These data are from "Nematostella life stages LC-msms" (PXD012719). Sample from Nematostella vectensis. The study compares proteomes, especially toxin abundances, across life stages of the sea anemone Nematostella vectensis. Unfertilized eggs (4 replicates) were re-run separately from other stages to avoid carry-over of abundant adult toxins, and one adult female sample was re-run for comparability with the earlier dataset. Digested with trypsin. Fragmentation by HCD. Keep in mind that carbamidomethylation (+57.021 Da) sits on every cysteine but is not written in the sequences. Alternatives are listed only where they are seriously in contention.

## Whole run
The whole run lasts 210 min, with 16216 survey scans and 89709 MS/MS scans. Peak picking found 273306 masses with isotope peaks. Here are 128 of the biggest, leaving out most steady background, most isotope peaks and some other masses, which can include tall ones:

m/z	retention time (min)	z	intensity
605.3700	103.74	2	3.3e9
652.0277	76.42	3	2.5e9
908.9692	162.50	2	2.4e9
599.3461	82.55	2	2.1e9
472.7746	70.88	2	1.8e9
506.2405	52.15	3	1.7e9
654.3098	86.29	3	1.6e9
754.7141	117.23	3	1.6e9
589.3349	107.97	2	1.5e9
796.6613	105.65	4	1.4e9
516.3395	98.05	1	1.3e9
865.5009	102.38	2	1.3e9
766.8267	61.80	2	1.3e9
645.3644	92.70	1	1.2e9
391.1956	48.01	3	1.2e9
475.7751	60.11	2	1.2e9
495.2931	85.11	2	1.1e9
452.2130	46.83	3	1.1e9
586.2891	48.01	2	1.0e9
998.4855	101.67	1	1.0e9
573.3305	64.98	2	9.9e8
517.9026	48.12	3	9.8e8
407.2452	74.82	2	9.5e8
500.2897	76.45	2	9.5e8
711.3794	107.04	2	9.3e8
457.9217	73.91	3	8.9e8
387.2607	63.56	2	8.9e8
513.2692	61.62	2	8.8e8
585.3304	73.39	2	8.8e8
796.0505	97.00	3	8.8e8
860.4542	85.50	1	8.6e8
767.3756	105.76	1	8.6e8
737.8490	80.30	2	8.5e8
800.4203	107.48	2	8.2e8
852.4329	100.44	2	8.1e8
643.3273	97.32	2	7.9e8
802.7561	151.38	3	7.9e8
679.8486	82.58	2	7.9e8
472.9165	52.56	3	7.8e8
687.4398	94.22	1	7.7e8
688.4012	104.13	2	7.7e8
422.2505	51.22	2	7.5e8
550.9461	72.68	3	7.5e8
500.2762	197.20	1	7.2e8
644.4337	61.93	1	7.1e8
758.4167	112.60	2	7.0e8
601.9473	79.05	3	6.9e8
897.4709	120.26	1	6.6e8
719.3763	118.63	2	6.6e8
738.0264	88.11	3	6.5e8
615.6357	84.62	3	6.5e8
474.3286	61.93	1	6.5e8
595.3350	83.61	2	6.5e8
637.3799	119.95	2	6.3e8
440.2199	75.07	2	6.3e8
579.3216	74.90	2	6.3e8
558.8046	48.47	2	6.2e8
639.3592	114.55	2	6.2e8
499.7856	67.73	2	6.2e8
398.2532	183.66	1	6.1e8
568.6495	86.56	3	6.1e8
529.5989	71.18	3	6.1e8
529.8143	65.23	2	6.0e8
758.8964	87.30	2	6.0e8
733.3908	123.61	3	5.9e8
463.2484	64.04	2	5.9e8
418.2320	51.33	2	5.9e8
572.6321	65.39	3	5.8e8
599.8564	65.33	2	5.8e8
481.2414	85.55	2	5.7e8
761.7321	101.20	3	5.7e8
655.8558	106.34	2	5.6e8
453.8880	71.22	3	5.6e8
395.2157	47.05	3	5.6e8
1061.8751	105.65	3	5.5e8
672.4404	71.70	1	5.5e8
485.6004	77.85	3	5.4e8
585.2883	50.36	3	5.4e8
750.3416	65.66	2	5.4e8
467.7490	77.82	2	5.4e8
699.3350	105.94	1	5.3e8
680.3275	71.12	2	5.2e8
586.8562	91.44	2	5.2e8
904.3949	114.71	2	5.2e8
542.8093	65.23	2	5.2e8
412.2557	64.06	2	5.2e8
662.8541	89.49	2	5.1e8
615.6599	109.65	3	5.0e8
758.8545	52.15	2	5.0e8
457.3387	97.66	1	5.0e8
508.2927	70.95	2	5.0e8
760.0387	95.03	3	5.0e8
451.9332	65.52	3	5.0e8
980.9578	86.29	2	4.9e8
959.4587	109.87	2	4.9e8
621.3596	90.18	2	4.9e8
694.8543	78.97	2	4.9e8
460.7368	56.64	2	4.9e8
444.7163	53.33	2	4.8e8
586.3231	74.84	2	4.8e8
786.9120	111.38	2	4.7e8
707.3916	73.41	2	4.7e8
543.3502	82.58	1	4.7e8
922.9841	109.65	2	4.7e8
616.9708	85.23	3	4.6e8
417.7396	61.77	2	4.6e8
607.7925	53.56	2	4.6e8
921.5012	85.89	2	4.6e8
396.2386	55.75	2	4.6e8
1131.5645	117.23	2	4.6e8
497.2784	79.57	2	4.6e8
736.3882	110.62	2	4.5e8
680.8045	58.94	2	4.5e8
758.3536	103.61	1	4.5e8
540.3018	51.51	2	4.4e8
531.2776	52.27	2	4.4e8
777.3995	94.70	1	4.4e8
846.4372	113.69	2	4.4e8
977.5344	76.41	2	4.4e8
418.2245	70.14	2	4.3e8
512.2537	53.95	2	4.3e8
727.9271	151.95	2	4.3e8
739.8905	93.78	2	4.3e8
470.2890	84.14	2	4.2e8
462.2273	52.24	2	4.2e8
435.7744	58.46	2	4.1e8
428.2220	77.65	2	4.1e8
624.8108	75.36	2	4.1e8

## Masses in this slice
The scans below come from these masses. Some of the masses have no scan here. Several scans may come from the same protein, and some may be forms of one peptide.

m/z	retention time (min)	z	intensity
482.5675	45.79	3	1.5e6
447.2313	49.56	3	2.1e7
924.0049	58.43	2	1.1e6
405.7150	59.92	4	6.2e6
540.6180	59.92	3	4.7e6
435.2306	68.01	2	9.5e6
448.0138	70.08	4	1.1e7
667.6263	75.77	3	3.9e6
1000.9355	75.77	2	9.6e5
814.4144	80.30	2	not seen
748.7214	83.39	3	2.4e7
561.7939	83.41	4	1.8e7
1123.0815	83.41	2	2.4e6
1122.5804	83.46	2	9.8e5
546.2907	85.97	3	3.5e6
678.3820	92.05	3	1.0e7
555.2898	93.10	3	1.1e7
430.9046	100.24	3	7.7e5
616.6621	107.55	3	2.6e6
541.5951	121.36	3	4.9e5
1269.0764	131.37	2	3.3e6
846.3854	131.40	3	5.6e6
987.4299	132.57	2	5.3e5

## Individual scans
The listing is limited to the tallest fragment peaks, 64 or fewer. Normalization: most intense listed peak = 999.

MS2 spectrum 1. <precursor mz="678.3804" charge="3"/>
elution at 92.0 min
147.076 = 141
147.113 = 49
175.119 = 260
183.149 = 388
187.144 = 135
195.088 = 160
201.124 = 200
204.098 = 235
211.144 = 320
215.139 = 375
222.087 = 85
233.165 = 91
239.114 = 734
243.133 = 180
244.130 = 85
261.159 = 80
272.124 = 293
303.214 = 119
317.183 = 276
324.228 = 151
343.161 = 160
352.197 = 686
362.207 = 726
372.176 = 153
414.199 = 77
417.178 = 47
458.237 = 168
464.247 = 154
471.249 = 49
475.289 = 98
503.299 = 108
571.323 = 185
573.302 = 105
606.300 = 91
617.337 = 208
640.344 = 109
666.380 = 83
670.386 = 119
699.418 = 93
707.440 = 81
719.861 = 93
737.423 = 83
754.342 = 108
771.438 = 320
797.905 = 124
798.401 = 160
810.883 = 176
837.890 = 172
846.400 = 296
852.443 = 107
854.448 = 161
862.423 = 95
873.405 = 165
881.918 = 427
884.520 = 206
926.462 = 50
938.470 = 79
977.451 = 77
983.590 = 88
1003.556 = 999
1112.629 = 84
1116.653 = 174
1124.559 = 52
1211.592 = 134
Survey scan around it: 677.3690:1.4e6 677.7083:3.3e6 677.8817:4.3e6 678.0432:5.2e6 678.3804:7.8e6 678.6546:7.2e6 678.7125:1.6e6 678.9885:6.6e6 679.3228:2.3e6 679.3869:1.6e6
Annotation: 147.113 (y(1)); 183.149 (a(2)); 211.144 (b(2)); 324.228 (b(3)); 606.300 (y(11)++); 666.380 (y(5)); 707.440 (b(8)); 719.861 (y(14)++); 737.423 (y(6)); 797.905 (y(16)++); 798.401 (y(16)++ M+1); 852.443 (y(7)); 854.448 (y(17)++); 1124.559 (y(10)); 1211.592 (y(11))
Top hit: IPIIGVGGISSGQDAYDKIK via the M+2 peak (confidence 0.99)
From: Dihydroorotate dehydrogenase (quinone), mitochondrial (NEMVEDRAFT_v1g171857, A7SLG1)

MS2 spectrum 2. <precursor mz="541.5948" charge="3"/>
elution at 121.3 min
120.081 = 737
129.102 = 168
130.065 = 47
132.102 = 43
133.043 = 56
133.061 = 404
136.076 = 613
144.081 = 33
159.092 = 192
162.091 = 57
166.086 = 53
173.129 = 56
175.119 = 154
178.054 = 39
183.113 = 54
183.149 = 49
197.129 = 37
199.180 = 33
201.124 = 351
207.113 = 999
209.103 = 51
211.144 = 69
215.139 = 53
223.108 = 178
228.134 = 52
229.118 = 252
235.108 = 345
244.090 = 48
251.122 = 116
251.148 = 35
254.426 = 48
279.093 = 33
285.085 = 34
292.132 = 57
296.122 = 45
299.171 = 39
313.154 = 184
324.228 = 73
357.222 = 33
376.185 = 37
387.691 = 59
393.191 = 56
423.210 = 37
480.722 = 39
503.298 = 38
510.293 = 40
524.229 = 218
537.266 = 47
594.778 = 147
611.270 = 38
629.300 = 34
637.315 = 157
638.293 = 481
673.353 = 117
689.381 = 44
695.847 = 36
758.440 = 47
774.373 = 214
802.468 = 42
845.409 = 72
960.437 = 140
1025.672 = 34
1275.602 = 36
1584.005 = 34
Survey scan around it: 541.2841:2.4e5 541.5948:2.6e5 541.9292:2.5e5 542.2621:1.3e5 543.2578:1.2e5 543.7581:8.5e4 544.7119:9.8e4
Annotation: 120.081 (immonium F); 173.129 (internal-IS-CO); 175.119 (y(1)); 183.113 (internal-IS-H2O); 201.124 (internal-IS); 207.113 (a(2)); 209.103 (internal-AH); 229.118 (internal-DL); 235.108 (b(2)); 251.148 (internal-HL); 387.691 (y(6)++); 393.191 (y(3)); 423.210 (y(7)++); 480.722 (y(8)++); 524.229 (y(4)); 537.266 (y(9)++); 594.778 (y(10)++); 637.315 (y(5)); 638.293 (y(11)++); 774.373 (y(6)); 845.409 (y(7)); 960.437 (y(8))
Top hit: SFISDLDAHLMSMR (confidence 0.99)
From: Metalloendopeptidase (NEMVEDRAFT_v1g211178, A7SEU6)

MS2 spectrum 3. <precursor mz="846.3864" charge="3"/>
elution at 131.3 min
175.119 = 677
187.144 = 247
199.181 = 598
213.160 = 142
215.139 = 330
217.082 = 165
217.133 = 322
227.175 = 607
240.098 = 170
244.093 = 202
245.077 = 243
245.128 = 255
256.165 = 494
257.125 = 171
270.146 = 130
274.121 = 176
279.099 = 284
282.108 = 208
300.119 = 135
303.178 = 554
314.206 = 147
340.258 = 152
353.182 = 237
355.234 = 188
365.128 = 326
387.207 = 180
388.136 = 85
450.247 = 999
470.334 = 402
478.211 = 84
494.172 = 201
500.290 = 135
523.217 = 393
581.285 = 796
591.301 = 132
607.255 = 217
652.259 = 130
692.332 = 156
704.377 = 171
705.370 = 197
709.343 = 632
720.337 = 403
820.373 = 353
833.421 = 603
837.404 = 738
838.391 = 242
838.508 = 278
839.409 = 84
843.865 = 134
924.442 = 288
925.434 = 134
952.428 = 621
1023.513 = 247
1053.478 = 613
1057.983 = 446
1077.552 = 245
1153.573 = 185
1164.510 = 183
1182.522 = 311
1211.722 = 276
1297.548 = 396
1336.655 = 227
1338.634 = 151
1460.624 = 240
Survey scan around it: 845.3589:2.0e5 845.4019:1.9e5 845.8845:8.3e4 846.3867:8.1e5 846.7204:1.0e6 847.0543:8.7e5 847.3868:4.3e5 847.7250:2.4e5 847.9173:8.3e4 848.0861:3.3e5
Annotation: 175.119 (y(1)); 199.181 (a(2)); 217.082 (internal-TD); 217.133 (internal-PF-CO); 227.175 (b(2)); 244.093 (internal-DQ); 245.077 (internal-DE); 245.128 (internal-PF); 257.125 (internal-QQ); 274.121 (internal-LC); 279.099 (internal-YD); 303.178 (y(2)); 340.258 (b(3)); 365.128 (internal-CGF); 387.207 (internal-LLC); 450.247 (y(3)); 478.211 (internal-LCGF); 494.172 (internal-CGFE); 500.290 (b(4)); 523.217 (internal-PFYD); 581.285 (y(4)); 652.259 (internal-PFYDE); 704.377 (b(6)); 709.343 (y(5)); 820.373 (y(6)-NH3); 833.421 (b(7)); 837.404 (y(6)); 843.865 (y(13)-H2O++); 952.428 (y(7)); 1053.478 (y(8)); 1077.552 (b(9)); 1164.510 (y(9)-H2O); 1182.522 (y(9)); 1297.548 (y(10)); 1460.624 (y(11))
Top hit: ILLCGFEPFYDETDQQMFQR (confidence 0.99)
From: Calcium/calmodulin-dependent protein kinase type IV (NEMVEDRAFT_v1g184645, A7S1X1)

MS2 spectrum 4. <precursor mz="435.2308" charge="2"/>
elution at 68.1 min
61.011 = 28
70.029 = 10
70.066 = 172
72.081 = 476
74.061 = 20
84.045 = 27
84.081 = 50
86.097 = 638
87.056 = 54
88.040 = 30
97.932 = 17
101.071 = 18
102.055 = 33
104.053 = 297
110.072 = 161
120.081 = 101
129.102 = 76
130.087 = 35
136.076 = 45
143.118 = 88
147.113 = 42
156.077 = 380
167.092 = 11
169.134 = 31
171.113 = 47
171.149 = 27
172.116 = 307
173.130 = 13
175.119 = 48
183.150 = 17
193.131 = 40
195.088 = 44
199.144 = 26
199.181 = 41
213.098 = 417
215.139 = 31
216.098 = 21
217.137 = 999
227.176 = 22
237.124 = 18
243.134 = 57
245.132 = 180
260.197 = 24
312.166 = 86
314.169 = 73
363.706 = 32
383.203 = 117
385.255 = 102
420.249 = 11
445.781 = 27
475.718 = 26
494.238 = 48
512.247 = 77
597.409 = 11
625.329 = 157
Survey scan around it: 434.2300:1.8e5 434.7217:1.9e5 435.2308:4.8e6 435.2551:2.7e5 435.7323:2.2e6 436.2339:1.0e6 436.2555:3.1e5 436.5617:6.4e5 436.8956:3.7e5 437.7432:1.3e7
Annotation: 72.081 (immonium V); 84.045 (immonium E-H2O); 86.097 (immonium L/I); 102.055 (immonium E); 104.053 (immonium M); 110.072 (immonium H); 143.118 (internal-AV-CO); 156.077 (y(1)); 171.113 (internal-AV); 195.088 (y(2)-H2O); 199.181 (internal-IL-CO); 213.098 (y(2)); 215.139 (internal-LE-CO); 217.137 (a(2)); 227.176 (internal-IL); 243.134 (internal-LE); 245.132 (b(2)); 312.166 (y(3)); 314.169 (internal-LEA); 383.203 (y(4)); 494.238 (y(5)-H2O); 512.247 (y(5)); 625.329 (y(6))
Top hit: MILEAVGH (confidence 0.99)
From: Calcium/calmodulin-dependent protein kinase type IV (NEMVEDRAFT_v1g184645, A7S1X1)

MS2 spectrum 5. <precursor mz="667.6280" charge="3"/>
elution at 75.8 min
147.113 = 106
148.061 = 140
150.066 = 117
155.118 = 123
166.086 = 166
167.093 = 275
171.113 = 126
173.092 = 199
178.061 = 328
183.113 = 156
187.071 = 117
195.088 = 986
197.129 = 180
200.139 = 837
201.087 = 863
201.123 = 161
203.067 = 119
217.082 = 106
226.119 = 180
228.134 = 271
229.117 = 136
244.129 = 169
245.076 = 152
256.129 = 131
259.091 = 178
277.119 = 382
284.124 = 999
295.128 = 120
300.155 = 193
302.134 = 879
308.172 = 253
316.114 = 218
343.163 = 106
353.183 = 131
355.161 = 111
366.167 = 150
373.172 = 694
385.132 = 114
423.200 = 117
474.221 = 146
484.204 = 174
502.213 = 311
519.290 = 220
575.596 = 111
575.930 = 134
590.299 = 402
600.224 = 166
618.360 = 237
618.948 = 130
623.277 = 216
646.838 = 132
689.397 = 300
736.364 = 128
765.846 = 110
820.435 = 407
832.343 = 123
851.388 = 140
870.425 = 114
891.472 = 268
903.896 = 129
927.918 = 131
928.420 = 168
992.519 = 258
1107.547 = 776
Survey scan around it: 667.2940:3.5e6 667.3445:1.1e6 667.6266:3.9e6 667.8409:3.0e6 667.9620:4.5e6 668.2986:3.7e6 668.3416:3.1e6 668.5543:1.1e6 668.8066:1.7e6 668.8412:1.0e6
Annotation: 148.061 (y(1)); 167.093 (a(2)); 195.088 (b(2)); 259.091 (y(2)-H2O); 308.172 (b(3)); 423.200 (b(4)); 600.224 (y(5)); 623.277 (b(6)); 736.364 (b(7)); 851.388 (b(8)); 903.896 (y(15)++)
Top hit: GHLDAELDKYMQHADEE (confidence 0.99)
From: Chromatin target of PRMT1 protein C-terminal domain-containing protein (NEMVEDRAFT_v1g129706, A7SS97)

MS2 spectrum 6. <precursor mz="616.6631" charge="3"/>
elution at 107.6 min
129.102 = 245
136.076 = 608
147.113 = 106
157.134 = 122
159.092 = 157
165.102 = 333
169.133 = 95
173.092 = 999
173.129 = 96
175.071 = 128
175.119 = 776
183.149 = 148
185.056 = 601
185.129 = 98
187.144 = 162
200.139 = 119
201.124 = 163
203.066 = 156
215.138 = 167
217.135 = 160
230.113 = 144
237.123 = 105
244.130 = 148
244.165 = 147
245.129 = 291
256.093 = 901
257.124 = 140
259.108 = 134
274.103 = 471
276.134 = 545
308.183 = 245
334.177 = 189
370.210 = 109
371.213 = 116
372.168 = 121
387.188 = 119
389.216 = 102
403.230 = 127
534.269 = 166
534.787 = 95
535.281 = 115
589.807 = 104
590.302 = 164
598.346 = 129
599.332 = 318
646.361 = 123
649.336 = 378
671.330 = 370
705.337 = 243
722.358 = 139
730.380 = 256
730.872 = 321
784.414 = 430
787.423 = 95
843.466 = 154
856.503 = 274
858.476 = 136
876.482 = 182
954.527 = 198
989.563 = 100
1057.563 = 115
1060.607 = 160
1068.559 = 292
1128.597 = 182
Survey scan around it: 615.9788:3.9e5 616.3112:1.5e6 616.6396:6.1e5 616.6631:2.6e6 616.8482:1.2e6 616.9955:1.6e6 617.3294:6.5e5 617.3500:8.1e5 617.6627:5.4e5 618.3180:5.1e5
Annotation: 175.119 (y(1)); 259.108 (b(2)-NH3); 276.134 (b(2)); 308.183 (y(6)++); 371.213 (b(3)-H2O); 389.216 (b(3)); 730.380 (y(7)); 843.466 (y(8)); 1057.563 (y(10)); 1128.597 (y(11))
Top hit: FQIMTVADVLDPGTGKR (confidence 0.99)
From: HotDog ACOT-type domain-containing protein (NEMVEDRAFT_v1g181769, A7RTL6)
Likely also present: DSALYTQNGILHMLDR, 3+, precursor 616.31. Ions: 203.066 (b(2)); 274.103 (b(3)); 387.188 (b(4)); 403.230 (y(3)); 534.269 (y(4)); 671.330 (y(5)); 784.414 (y(6)); 1068.559 (y(9))

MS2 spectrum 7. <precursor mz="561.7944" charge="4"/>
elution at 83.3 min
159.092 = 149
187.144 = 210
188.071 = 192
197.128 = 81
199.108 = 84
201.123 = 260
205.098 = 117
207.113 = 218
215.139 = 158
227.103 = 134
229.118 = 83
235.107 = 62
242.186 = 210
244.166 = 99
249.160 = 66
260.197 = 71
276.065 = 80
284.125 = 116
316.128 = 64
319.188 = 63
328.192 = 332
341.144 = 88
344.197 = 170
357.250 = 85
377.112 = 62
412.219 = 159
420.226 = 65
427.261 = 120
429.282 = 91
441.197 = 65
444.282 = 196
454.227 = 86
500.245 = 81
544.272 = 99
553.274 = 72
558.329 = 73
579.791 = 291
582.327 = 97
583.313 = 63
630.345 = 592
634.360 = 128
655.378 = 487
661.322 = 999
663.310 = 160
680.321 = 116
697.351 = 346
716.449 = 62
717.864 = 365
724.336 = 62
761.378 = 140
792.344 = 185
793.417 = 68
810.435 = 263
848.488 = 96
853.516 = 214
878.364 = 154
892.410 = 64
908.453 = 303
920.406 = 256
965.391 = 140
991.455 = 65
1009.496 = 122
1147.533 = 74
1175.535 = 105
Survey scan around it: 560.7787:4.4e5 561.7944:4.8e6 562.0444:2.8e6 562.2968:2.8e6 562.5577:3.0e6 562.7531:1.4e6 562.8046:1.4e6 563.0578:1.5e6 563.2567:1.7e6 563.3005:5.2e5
Annotation: 201.123 (a(2)); 229.118 (b(2)); 242.186 (y(2)-H2O); 260.197 (y(2)); 341.144 (internal-PEN); 357.250 (y(3)); 444.282 (y(4)); 454.227 (internal-PENL); 544.272 (y(9)++); 579.791 (y(10)++); 583.313 (b(5)); 661.322 (y(11)++); 680.321 (b(6)-NH3); 697.351 (b(6)); 717.864 (y(12)++); 810.435 (b(7))
Top hit: DLKPENLLYANEREDSPLK (confidence 0.99)
From: Calcium/calmodulin-dependent protein kinase type IV (NEMVEDRAFT_v1g184645, A7S1X1)

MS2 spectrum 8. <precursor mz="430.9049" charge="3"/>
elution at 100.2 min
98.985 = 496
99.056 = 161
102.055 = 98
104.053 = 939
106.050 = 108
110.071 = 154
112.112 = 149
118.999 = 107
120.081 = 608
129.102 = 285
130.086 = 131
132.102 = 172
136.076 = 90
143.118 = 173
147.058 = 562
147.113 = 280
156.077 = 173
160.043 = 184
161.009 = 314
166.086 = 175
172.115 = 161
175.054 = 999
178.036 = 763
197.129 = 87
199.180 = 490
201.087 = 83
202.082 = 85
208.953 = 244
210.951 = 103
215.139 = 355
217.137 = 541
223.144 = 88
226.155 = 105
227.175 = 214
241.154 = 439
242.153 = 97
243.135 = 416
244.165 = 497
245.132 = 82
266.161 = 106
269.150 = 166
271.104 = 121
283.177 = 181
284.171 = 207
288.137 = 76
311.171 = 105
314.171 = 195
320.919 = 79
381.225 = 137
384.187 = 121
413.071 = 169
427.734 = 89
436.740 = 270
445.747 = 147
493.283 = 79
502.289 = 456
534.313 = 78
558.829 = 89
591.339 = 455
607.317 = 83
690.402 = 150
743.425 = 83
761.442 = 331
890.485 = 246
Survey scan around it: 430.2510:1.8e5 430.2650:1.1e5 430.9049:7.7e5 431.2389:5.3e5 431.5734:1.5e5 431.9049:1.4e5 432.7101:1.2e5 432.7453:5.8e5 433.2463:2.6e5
Annotation: 102.055 (immonium E); 104.053 (immonium M); 110.071 (immonium H); 129.102 (y(1)-H2O); 130.086 (y(1)-NH3); 147.058 (a(1)); 147.113 (y(1)); 175.054 (b(1)); 266.161 (y(2)-H2O); 284.171 (y(2)); 288.137 (b(2)); 314.171 (internal-LEA); 381.225 (y(7)++); 436.740 (y(8)-H2O++); 445.747 (y(8)++); 493.283 (y(9)-H2O++); 502.289 (y(9)++); 534.313 (y(4)); 558.829 (y(10)++); 591.339 (y(5)); 690.402 (y(6)); 761.442 (y(7)); 890.485 (y(8))
Top hit: (carb)-MILEAVGHLHK (confidence 0.90)
From: Calcium/calmodulin-dependent protein kinase type IV (NEMVEDRAFT_v1g184645, A7S1X1)

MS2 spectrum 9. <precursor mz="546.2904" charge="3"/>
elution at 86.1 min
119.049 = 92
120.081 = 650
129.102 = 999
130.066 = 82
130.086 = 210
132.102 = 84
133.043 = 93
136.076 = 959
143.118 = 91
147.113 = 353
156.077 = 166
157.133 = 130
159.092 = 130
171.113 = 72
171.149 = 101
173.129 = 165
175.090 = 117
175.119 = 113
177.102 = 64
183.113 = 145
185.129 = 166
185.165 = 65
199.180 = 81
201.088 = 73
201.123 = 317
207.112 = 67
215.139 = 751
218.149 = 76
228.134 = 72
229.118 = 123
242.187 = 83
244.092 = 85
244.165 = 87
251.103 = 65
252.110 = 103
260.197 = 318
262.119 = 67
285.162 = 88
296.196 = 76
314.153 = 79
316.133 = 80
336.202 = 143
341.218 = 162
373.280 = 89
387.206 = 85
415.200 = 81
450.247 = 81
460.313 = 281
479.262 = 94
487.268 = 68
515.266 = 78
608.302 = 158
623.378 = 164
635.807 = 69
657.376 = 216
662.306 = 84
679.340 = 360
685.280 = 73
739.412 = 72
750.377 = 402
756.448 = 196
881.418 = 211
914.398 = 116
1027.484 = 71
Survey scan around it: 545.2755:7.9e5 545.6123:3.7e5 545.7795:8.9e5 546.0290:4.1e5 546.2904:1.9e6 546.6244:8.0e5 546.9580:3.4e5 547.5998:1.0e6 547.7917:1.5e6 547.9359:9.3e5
Annotation: 120.081 (immonium F); 129.102 (y(1)-H2O); 130.086 (y(1)-NH3); 147.113 (y(1)); 183.113 (y(3)++); 201.123 (y(2)-NH3); 218.149 (y(2)); 242.187 (b(2)); 479.262 (y(4)); 487.268 (b(5)); 608.302 (y(5)); 657.376 (b(7)); 679.340 (y(6)); 739.412 (b(8)-NH3); 750.377 (y(7)); 756.448 (b(8)); 881.418 (y(8))
Top hit: LKGGMLGVMAAENFAK (confidence 0.99)
From: Calcium/calmodulin-dependent protein kinase type IV (NEMVEDRAFT_v1g184645, A7S1X1)

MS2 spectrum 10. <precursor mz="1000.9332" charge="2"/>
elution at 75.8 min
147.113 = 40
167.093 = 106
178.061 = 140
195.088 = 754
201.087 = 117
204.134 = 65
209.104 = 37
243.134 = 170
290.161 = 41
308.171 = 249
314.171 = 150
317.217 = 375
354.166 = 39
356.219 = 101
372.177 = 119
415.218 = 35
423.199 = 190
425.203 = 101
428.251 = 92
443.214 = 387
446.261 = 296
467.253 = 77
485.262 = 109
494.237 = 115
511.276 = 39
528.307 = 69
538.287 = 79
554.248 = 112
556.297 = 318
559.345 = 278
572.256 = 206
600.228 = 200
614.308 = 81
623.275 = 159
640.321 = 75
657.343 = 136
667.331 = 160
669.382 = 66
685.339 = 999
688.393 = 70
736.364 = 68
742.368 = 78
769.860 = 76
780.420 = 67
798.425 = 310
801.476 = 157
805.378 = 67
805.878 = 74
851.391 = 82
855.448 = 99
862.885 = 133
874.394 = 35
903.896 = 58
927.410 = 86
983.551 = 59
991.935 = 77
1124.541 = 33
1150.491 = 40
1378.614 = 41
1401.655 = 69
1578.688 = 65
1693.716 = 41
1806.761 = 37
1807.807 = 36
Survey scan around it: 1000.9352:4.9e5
The same neutral mass as scan 5, in a different charge state and at about the same time. Recurring here: scan 5's b(2), b(3), b(4), b(6), b(7), b(8), y(5) and y(15)++.
Annotation: 167.093 (a(2)); 195.088 (b(2)); 290.161 (b(3)-H2O); 308.171 (b(3)); 314.171 (internal-AEL); 423.199 (b(4)); 494.237 (b(5)); 600.228 (y(5)); 623.275 (b(6)); 736.364 (b(7)); 769.860 (b(13)++); 805.378 (b(14)++); 805.878 (b(14)++ M+1); 851.391 (b(8)); 862.885 (b(15)++); 903.896 (y(15)++); 927.410 (b(16)++); 991.935 (parent-H2O++); 1124.541 (b(10)-H2O); 1150.491 (y(9)); 1378.614 (y(11)); 1401.655 (b(12)); 1578.688 (y(13)); 1693.716 (y(14)); 1806.761 (y(15))
Top hit: GHLDAELDKYMQHADEE (confidence 0.99)
From: Chromatin target of PRMT1 protein C-terminal domain-containing protein (NEMVEDRAFT_v1g129706, A7SS97)

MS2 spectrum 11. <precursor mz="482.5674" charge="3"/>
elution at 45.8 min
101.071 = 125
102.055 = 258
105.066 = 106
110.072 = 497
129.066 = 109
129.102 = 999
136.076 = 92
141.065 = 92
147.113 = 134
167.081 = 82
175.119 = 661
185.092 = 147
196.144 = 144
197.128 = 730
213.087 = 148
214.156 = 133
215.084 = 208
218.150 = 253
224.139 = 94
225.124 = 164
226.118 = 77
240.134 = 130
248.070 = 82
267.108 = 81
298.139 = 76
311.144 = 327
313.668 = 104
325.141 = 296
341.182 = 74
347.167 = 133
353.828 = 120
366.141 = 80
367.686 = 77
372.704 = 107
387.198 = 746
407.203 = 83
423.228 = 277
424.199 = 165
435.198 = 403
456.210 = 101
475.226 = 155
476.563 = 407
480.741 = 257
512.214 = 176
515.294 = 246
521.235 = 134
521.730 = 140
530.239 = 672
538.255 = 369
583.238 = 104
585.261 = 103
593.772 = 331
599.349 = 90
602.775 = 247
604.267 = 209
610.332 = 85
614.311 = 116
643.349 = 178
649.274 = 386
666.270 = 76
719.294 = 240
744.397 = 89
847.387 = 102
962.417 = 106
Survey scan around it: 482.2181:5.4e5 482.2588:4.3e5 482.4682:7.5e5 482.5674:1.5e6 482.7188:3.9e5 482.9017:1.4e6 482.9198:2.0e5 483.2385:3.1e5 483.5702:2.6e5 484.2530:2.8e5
Annotation: 101.071 (a(1)); 102.055 (immonium E); 175.119 (y(1)); 214.156 (a(2)); 224.139 (b(2)-H2O); 225.124 (b(2)-NH3); 313.668 (y(5)-NH3++); 341.182 (internal-KPD); 372.704 (y(6)++); 387.198 (y(3)); 423.228 (y(7)++); 476.563 (parent-H2O+++); 480.741 (y(8)++); 515.294 (y(4)); 538.255 (y(9)++); 583.238 (b(5)-H2O); 593.772 (y(10)-H2O++); 602.775 (y(10)++); 643.349 (y(5)); 744.397 (y(6))
Top hit: QLEDDTTQKPDR (confidence 0.99)
From: Uncharacterized protein (NEMVEDRAFT_v1g222913, A7T688)

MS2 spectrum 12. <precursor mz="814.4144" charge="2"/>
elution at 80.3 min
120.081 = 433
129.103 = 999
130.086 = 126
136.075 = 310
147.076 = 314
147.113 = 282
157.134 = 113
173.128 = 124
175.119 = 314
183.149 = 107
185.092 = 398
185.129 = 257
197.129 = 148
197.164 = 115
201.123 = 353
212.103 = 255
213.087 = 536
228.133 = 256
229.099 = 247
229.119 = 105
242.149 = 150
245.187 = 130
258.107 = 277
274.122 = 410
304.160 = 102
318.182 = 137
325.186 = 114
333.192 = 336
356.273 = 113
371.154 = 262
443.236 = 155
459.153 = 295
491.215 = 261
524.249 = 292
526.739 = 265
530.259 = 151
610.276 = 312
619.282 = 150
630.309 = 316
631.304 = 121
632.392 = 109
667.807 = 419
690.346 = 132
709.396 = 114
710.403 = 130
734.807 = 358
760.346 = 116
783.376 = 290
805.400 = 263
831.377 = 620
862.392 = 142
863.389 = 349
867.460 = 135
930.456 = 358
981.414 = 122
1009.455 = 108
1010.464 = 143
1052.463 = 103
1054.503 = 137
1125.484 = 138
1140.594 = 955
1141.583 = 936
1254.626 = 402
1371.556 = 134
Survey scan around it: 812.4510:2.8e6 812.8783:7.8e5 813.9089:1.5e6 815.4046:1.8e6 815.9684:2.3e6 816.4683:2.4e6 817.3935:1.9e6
Annotation: 175.119 (y(1)); 274.122 (b(3)); 304.160 (y(2)); 325.186 (internal-NPL); 530.259 (y(4)); 631.304 (y(5)); 760.346 (y(6)); 805.400 (parent-NH3++); 831.377 (y(7)); 867.460 (b(9)); 930.456 (y(8)); 1140.594 (y(10)); 1254.626 (y(11))
Top hit: AAMVNPLVAETPEER via the M+1 peak (confidence 0.99)
From: HotDog ACOT-type domain-containing protein (NEMVEDRAFT_v1g181769, A7RTL6)

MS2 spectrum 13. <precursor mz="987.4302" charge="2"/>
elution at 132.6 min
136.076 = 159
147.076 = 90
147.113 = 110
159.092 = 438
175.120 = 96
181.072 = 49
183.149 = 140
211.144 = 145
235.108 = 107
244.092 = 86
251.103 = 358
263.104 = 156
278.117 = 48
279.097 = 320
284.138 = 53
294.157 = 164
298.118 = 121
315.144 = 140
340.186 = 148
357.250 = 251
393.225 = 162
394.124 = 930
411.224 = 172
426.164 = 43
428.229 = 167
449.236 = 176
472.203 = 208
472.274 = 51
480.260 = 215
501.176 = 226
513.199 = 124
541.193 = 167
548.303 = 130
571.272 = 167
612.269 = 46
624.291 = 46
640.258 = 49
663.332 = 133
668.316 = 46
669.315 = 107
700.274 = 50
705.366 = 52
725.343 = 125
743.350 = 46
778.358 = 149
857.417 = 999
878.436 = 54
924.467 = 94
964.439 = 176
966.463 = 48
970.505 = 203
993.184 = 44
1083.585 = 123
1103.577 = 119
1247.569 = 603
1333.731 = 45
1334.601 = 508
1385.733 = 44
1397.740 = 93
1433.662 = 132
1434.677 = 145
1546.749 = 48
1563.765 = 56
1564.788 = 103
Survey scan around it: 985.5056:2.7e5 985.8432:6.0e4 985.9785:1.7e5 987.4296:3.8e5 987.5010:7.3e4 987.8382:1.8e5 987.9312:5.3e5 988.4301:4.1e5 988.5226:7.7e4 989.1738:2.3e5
Annotation: 136.076 (immonium Y); 147.113 (y(1)); 159.092 (immonium W); 235.108 (internal-DF-CO); 251.103 (a(2)); 263.104 (internal-DF); 279.097 (b(2)); 284.138 (internal-PW); 394.124 (b(3)); 426.164 (internal-YDF); 449.236 (y(5)); 513.199 (a(4)); 541.193 (b(4)); 548.303 (y(6)); 612.269 (a(5)); 624.291 (y(11)++); 640.258 (b(5)); 663.332 (y(7)); 700.274 (internal-PWWDD); 778.358 (y(8)); 964.439 (y(9)); 1247.569 (y(11)); 1334.601 (y(12)); 1433.662 (y(13)); 1434.677 (y(13) M+1)
Top hit: DYDFVSPWWDDVSSGAK (confidence 0.99)
From: Calcium/calmodulin-dependent protein kinase type IV (NEMVEDRAFT_v1g184645, A7S1X1)

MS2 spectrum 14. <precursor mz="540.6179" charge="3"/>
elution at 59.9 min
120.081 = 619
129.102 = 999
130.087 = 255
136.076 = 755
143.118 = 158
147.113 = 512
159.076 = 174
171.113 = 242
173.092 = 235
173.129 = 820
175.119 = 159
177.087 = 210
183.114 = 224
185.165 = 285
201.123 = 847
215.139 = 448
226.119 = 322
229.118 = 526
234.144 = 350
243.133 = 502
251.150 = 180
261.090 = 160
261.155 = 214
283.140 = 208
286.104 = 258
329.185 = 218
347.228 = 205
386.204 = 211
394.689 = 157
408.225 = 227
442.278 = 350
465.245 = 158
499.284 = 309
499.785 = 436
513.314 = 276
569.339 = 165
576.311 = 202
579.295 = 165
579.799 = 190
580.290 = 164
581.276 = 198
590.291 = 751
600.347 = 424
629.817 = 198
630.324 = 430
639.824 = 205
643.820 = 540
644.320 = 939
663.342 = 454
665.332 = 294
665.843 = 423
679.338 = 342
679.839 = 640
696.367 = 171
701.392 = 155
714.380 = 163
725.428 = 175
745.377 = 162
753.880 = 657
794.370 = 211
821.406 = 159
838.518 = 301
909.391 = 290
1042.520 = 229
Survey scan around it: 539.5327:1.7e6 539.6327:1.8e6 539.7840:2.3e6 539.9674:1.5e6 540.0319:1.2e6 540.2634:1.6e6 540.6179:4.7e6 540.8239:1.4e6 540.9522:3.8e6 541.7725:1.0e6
Annotation: 129.102 (y(1)-H2O); 130.087 (y(1)-NH3); 147.113 (y(1)); 201.123 (a(2)); 229.118 (b(2)); 234.144 (y(2)); 347.228 (y(3)); 465.245 (internal-DLVH); 590.291 (y(10)++); 639.824 (y(11)++); 696.367 (y(12)++); 714.380 (y(6)); 753.880 (y(13)++); 1042.520 (y(9))
Top hit: IDLVHDNVETHLSK (confidence 0.99)
From: Tektin (NEMVEDRAFT_v1g229523, A7S6M2)

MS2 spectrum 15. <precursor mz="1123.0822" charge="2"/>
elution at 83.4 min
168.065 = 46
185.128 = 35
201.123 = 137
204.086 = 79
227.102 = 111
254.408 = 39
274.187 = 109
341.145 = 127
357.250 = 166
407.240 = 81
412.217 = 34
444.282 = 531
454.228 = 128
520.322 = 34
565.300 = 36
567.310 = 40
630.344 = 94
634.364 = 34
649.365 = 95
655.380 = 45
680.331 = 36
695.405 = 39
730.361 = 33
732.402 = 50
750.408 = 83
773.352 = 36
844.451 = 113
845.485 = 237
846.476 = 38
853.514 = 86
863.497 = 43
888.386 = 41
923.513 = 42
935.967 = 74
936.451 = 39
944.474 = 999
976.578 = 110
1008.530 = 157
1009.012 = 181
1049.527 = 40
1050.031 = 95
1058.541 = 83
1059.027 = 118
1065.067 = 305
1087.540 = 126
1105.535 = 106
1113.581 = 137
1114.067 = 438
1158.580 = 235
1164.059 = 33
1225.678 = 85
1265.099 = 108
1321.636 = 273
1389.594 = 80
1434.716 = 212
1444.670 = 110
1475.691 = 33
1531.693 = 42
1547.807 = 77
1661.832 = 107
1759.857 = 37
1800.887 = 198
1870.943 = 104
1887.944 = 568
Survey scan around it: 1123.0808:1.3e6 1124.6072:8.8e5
Annotation: 201.123 (a(2)); 227.102 (internal-PE); 341.145 (internal-PEN); 357.250 (y(3)); 444.282 (y(4)); 454.228 (internal-PENL); 565.300 (b(5)-H2O); 567.310 (internal-PENLL); 680.331 (b(6)-NH3); 844.451 (y(7)); 923.513 (b(8)); 935.967 (y(16)-NH3++); 944.474 (b(16)++); 1008.530 (y(17)++); 1049.527 (b(18)++); 1050.031 (b(18)++ M+1); 1065.067 (y(18)++); 1087.540 (y(9)); 1113.581 (parent-H2O++); 1114.067 (parent-NH3++); 1158.580 (y(10)); 1321.636 (y(11)); 1434.716 (y(12)); 1547.807 (y(13)); 1661.832 (y(14)); 1800.887 (b(15)); 1870.943 (y(16)-NH3); 1887.944 (b(16))
Top hit: DLKPENLLYANEREDSPLK via the M+1 peak (confidence 0.99)
From: Calcium/calmodulin-dependent protein kinase type IV (NEMVEDRAFT_v1g184645, A7S1X1)

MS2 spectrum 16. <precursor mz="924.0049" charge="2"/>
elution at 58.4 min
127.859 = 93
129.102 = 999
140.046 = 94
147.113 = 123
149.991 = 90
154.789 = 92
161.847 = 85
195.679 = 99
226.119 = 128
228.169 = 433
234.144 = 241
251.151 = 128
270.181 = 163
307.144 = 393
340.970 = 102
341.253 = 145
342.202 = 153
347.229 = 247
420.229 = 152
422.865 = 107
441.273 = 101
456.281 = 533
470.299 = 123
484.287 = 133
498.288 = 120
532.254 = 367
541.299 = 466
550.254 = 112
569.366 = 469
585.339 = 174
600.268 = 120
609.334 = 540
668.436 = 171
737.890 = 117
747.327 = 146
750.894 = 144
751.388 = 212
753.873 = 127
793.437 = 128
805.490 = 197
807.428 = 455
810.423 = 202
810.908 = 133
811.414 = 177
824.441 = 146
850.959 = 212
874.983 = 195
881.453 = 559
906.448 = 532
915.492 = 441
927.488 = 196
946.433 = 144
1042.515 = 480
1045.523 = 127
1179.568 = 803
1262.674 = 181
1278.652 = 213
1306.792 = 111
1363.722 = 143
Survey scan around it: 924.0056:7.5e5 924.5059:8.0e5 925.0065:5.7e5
Relative to scan 14, this peptide measures about 227.16 Da heavier. Recurring here: that scan's y(1), y(2), y(3), y(9) and y(13)++. Shifted by that mass: that scan's b(2) to 456.281 (b(4) here).
Annotation: 129.102 (y(1)-H2O); 147.113 (y(1)); 228.169 (b(2)); 234.144 (y(2)); 251.151 (internal-HL); 341.253 (b(3)); 342.202 (internal-IDL); 347.229 (y(3)); 441.273 (internal-IDLV); 456.281 (b(4)); 470.299 (internal-KIDL); 484.287 (y(4)); 569.366 (b(5)); 585.339 (y(5)); 668.436 (b(6)); 750.894 (b(13)++); 753.873 (y(13)++); 805.490 (b(7)); 807.428 (b(14)++); 810.423 (y(14)++); 850.959 (b(15)++); 915.492 (parent-NH3++); 927.488 (y(8)); 1042.515 (y(9)); 1179.568 (y(10)); 1262.674 (b(11)); 1278.652 (y(11)); 1363.722 (b(12))
Top hit: VKIDLVHDNVETHLSK (confidence 0.99)
From: Tektin (NEMVEDRAFT_v1g229523, A7S6M2)

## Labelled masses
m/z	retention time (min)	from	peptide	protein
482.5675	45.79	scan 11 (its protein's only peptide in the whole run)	QLEDDTTQKPDR	Uncharacterized protein (A7T688) (rests on one peptide)
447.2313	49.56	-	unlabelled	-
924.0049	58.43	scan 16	VKIDLVHDNVETHLSK	Tektin (A7S6M2)
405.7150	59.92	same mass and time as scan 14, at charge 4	IDLVHDNVETHLSK	Tektin (A7S6M2)
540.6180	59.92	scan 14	IDLVHDNVETHLSK	Tektin (A7S6M2)
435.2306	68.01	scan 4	MILEAVGH	Calcium/calmodulin-dependent protein kinase type IV (A7S1X1)
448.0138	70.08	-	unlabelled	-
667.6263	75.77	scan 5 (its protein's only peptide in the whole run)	GHLDAELDKYMQHADEE	Chromatin target of PRMT1 protein C-terminal domain-containing protein (A7SS97) (rests on one peptide)
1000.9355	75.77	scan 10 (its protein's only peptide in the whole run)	GHLDAELDKYMQHADEE	Chromatin target of PRMT1 protein C-terminal domain-containing protein (A7SS97) (rests on one peptide)
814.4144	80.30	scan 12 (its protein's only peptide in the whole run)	AAMVNPLVAETPEER via the M+1 peak	HotDog ACOT-type domain-containing protein (A7RTL6) (rests on one peptide)
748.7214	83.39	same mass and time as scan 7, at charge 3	DLKPENLLYANEREDSPLK	Calcium/calmodulin-dependent protein kinase type IV (A7S1X1)
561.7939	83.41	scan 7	DLKPENLLYANEREDSPLK	Calcium/calmodulin-dependent protein kinase type IV (A7S1X1)
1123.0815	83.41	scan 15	DLKPENLLYANEREDSPLK via the M+1 peak	Calcium/calmodulin-dependent protein kinase type IV (A7S1X1)
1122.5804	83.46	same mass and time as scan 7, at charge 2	DLKPENLLYANEREDSPLK	Calcium/calmodulin-dependent protein kinase type IV (A7S1X1)
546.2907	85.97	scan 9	LKGGMLGVMAAENFAK	Calcium/calmodulin-dependent protein kinase type IV (A7S1X1)
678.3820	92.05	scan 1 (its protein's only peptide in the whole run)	IPIIGVGGISSGQDAYDKIK via the M+2 peak	Dihydroorotate dehydrogenase (quinone), mitochondrial (A7SLG1) (rests on one peptide)
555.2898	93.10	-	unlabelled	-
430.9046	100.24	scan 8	(carb)-MILEAVGHLHK	Calcium/calmodulin-dependent protein kinase type IV (A7S1X1)
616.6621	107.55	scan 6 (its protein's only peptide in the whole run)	FQIMTVADVLDPGTGKR	HotDog ACOT-type domain-containing protein (A7RTL6) (rests on one peptide)
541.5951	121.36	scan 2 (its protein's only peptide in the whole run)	SFISDLDAHLMSMR	Metalloendopeptidase (A7SEU6) (rests on one peptide)
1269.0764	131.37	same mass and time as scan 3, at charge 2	ILLCGFEPFYDETDQQMFQR	Calcium/calmodulin-dependent protein kinase type IV (A7S1X1)
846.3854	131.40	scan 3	ILLCGFEPFYDETDQQMFQR	Calcium/calmodulin-dependent protein kinase type IV (A7S1X1)
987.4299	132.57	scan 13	DYDFVSPWWDDVSSGAK	Calcium/calmodulin-dependent protein kinase type IV (A7S1X1)

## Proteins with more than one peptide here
- Scans 3, 4, 7, 8, 9, 13 and 15: 6 peptides of Calcium/calmodulin-dependent protein kinase type IV (NEMVEDRAFT_v1g184645, A7S1X1). These scans cover residues 119-129, 136-154, 205-224, 229-245 and 297-312 of its 318 residues.
- Scans 6 and 12: 2 peptides of HotDog ACOT-type domain-containing protein (NEMVEDRAFT_v1g181769, A7RTL6). These scans cover residues 218-232 and 378-394 of its 443 residues.
- Scans 14 and 16: 2 peptides of Tektin (NEMVEDRAFT_v1g229523, A7S6M2). These scans cover residues 103-118 of its 382 residues.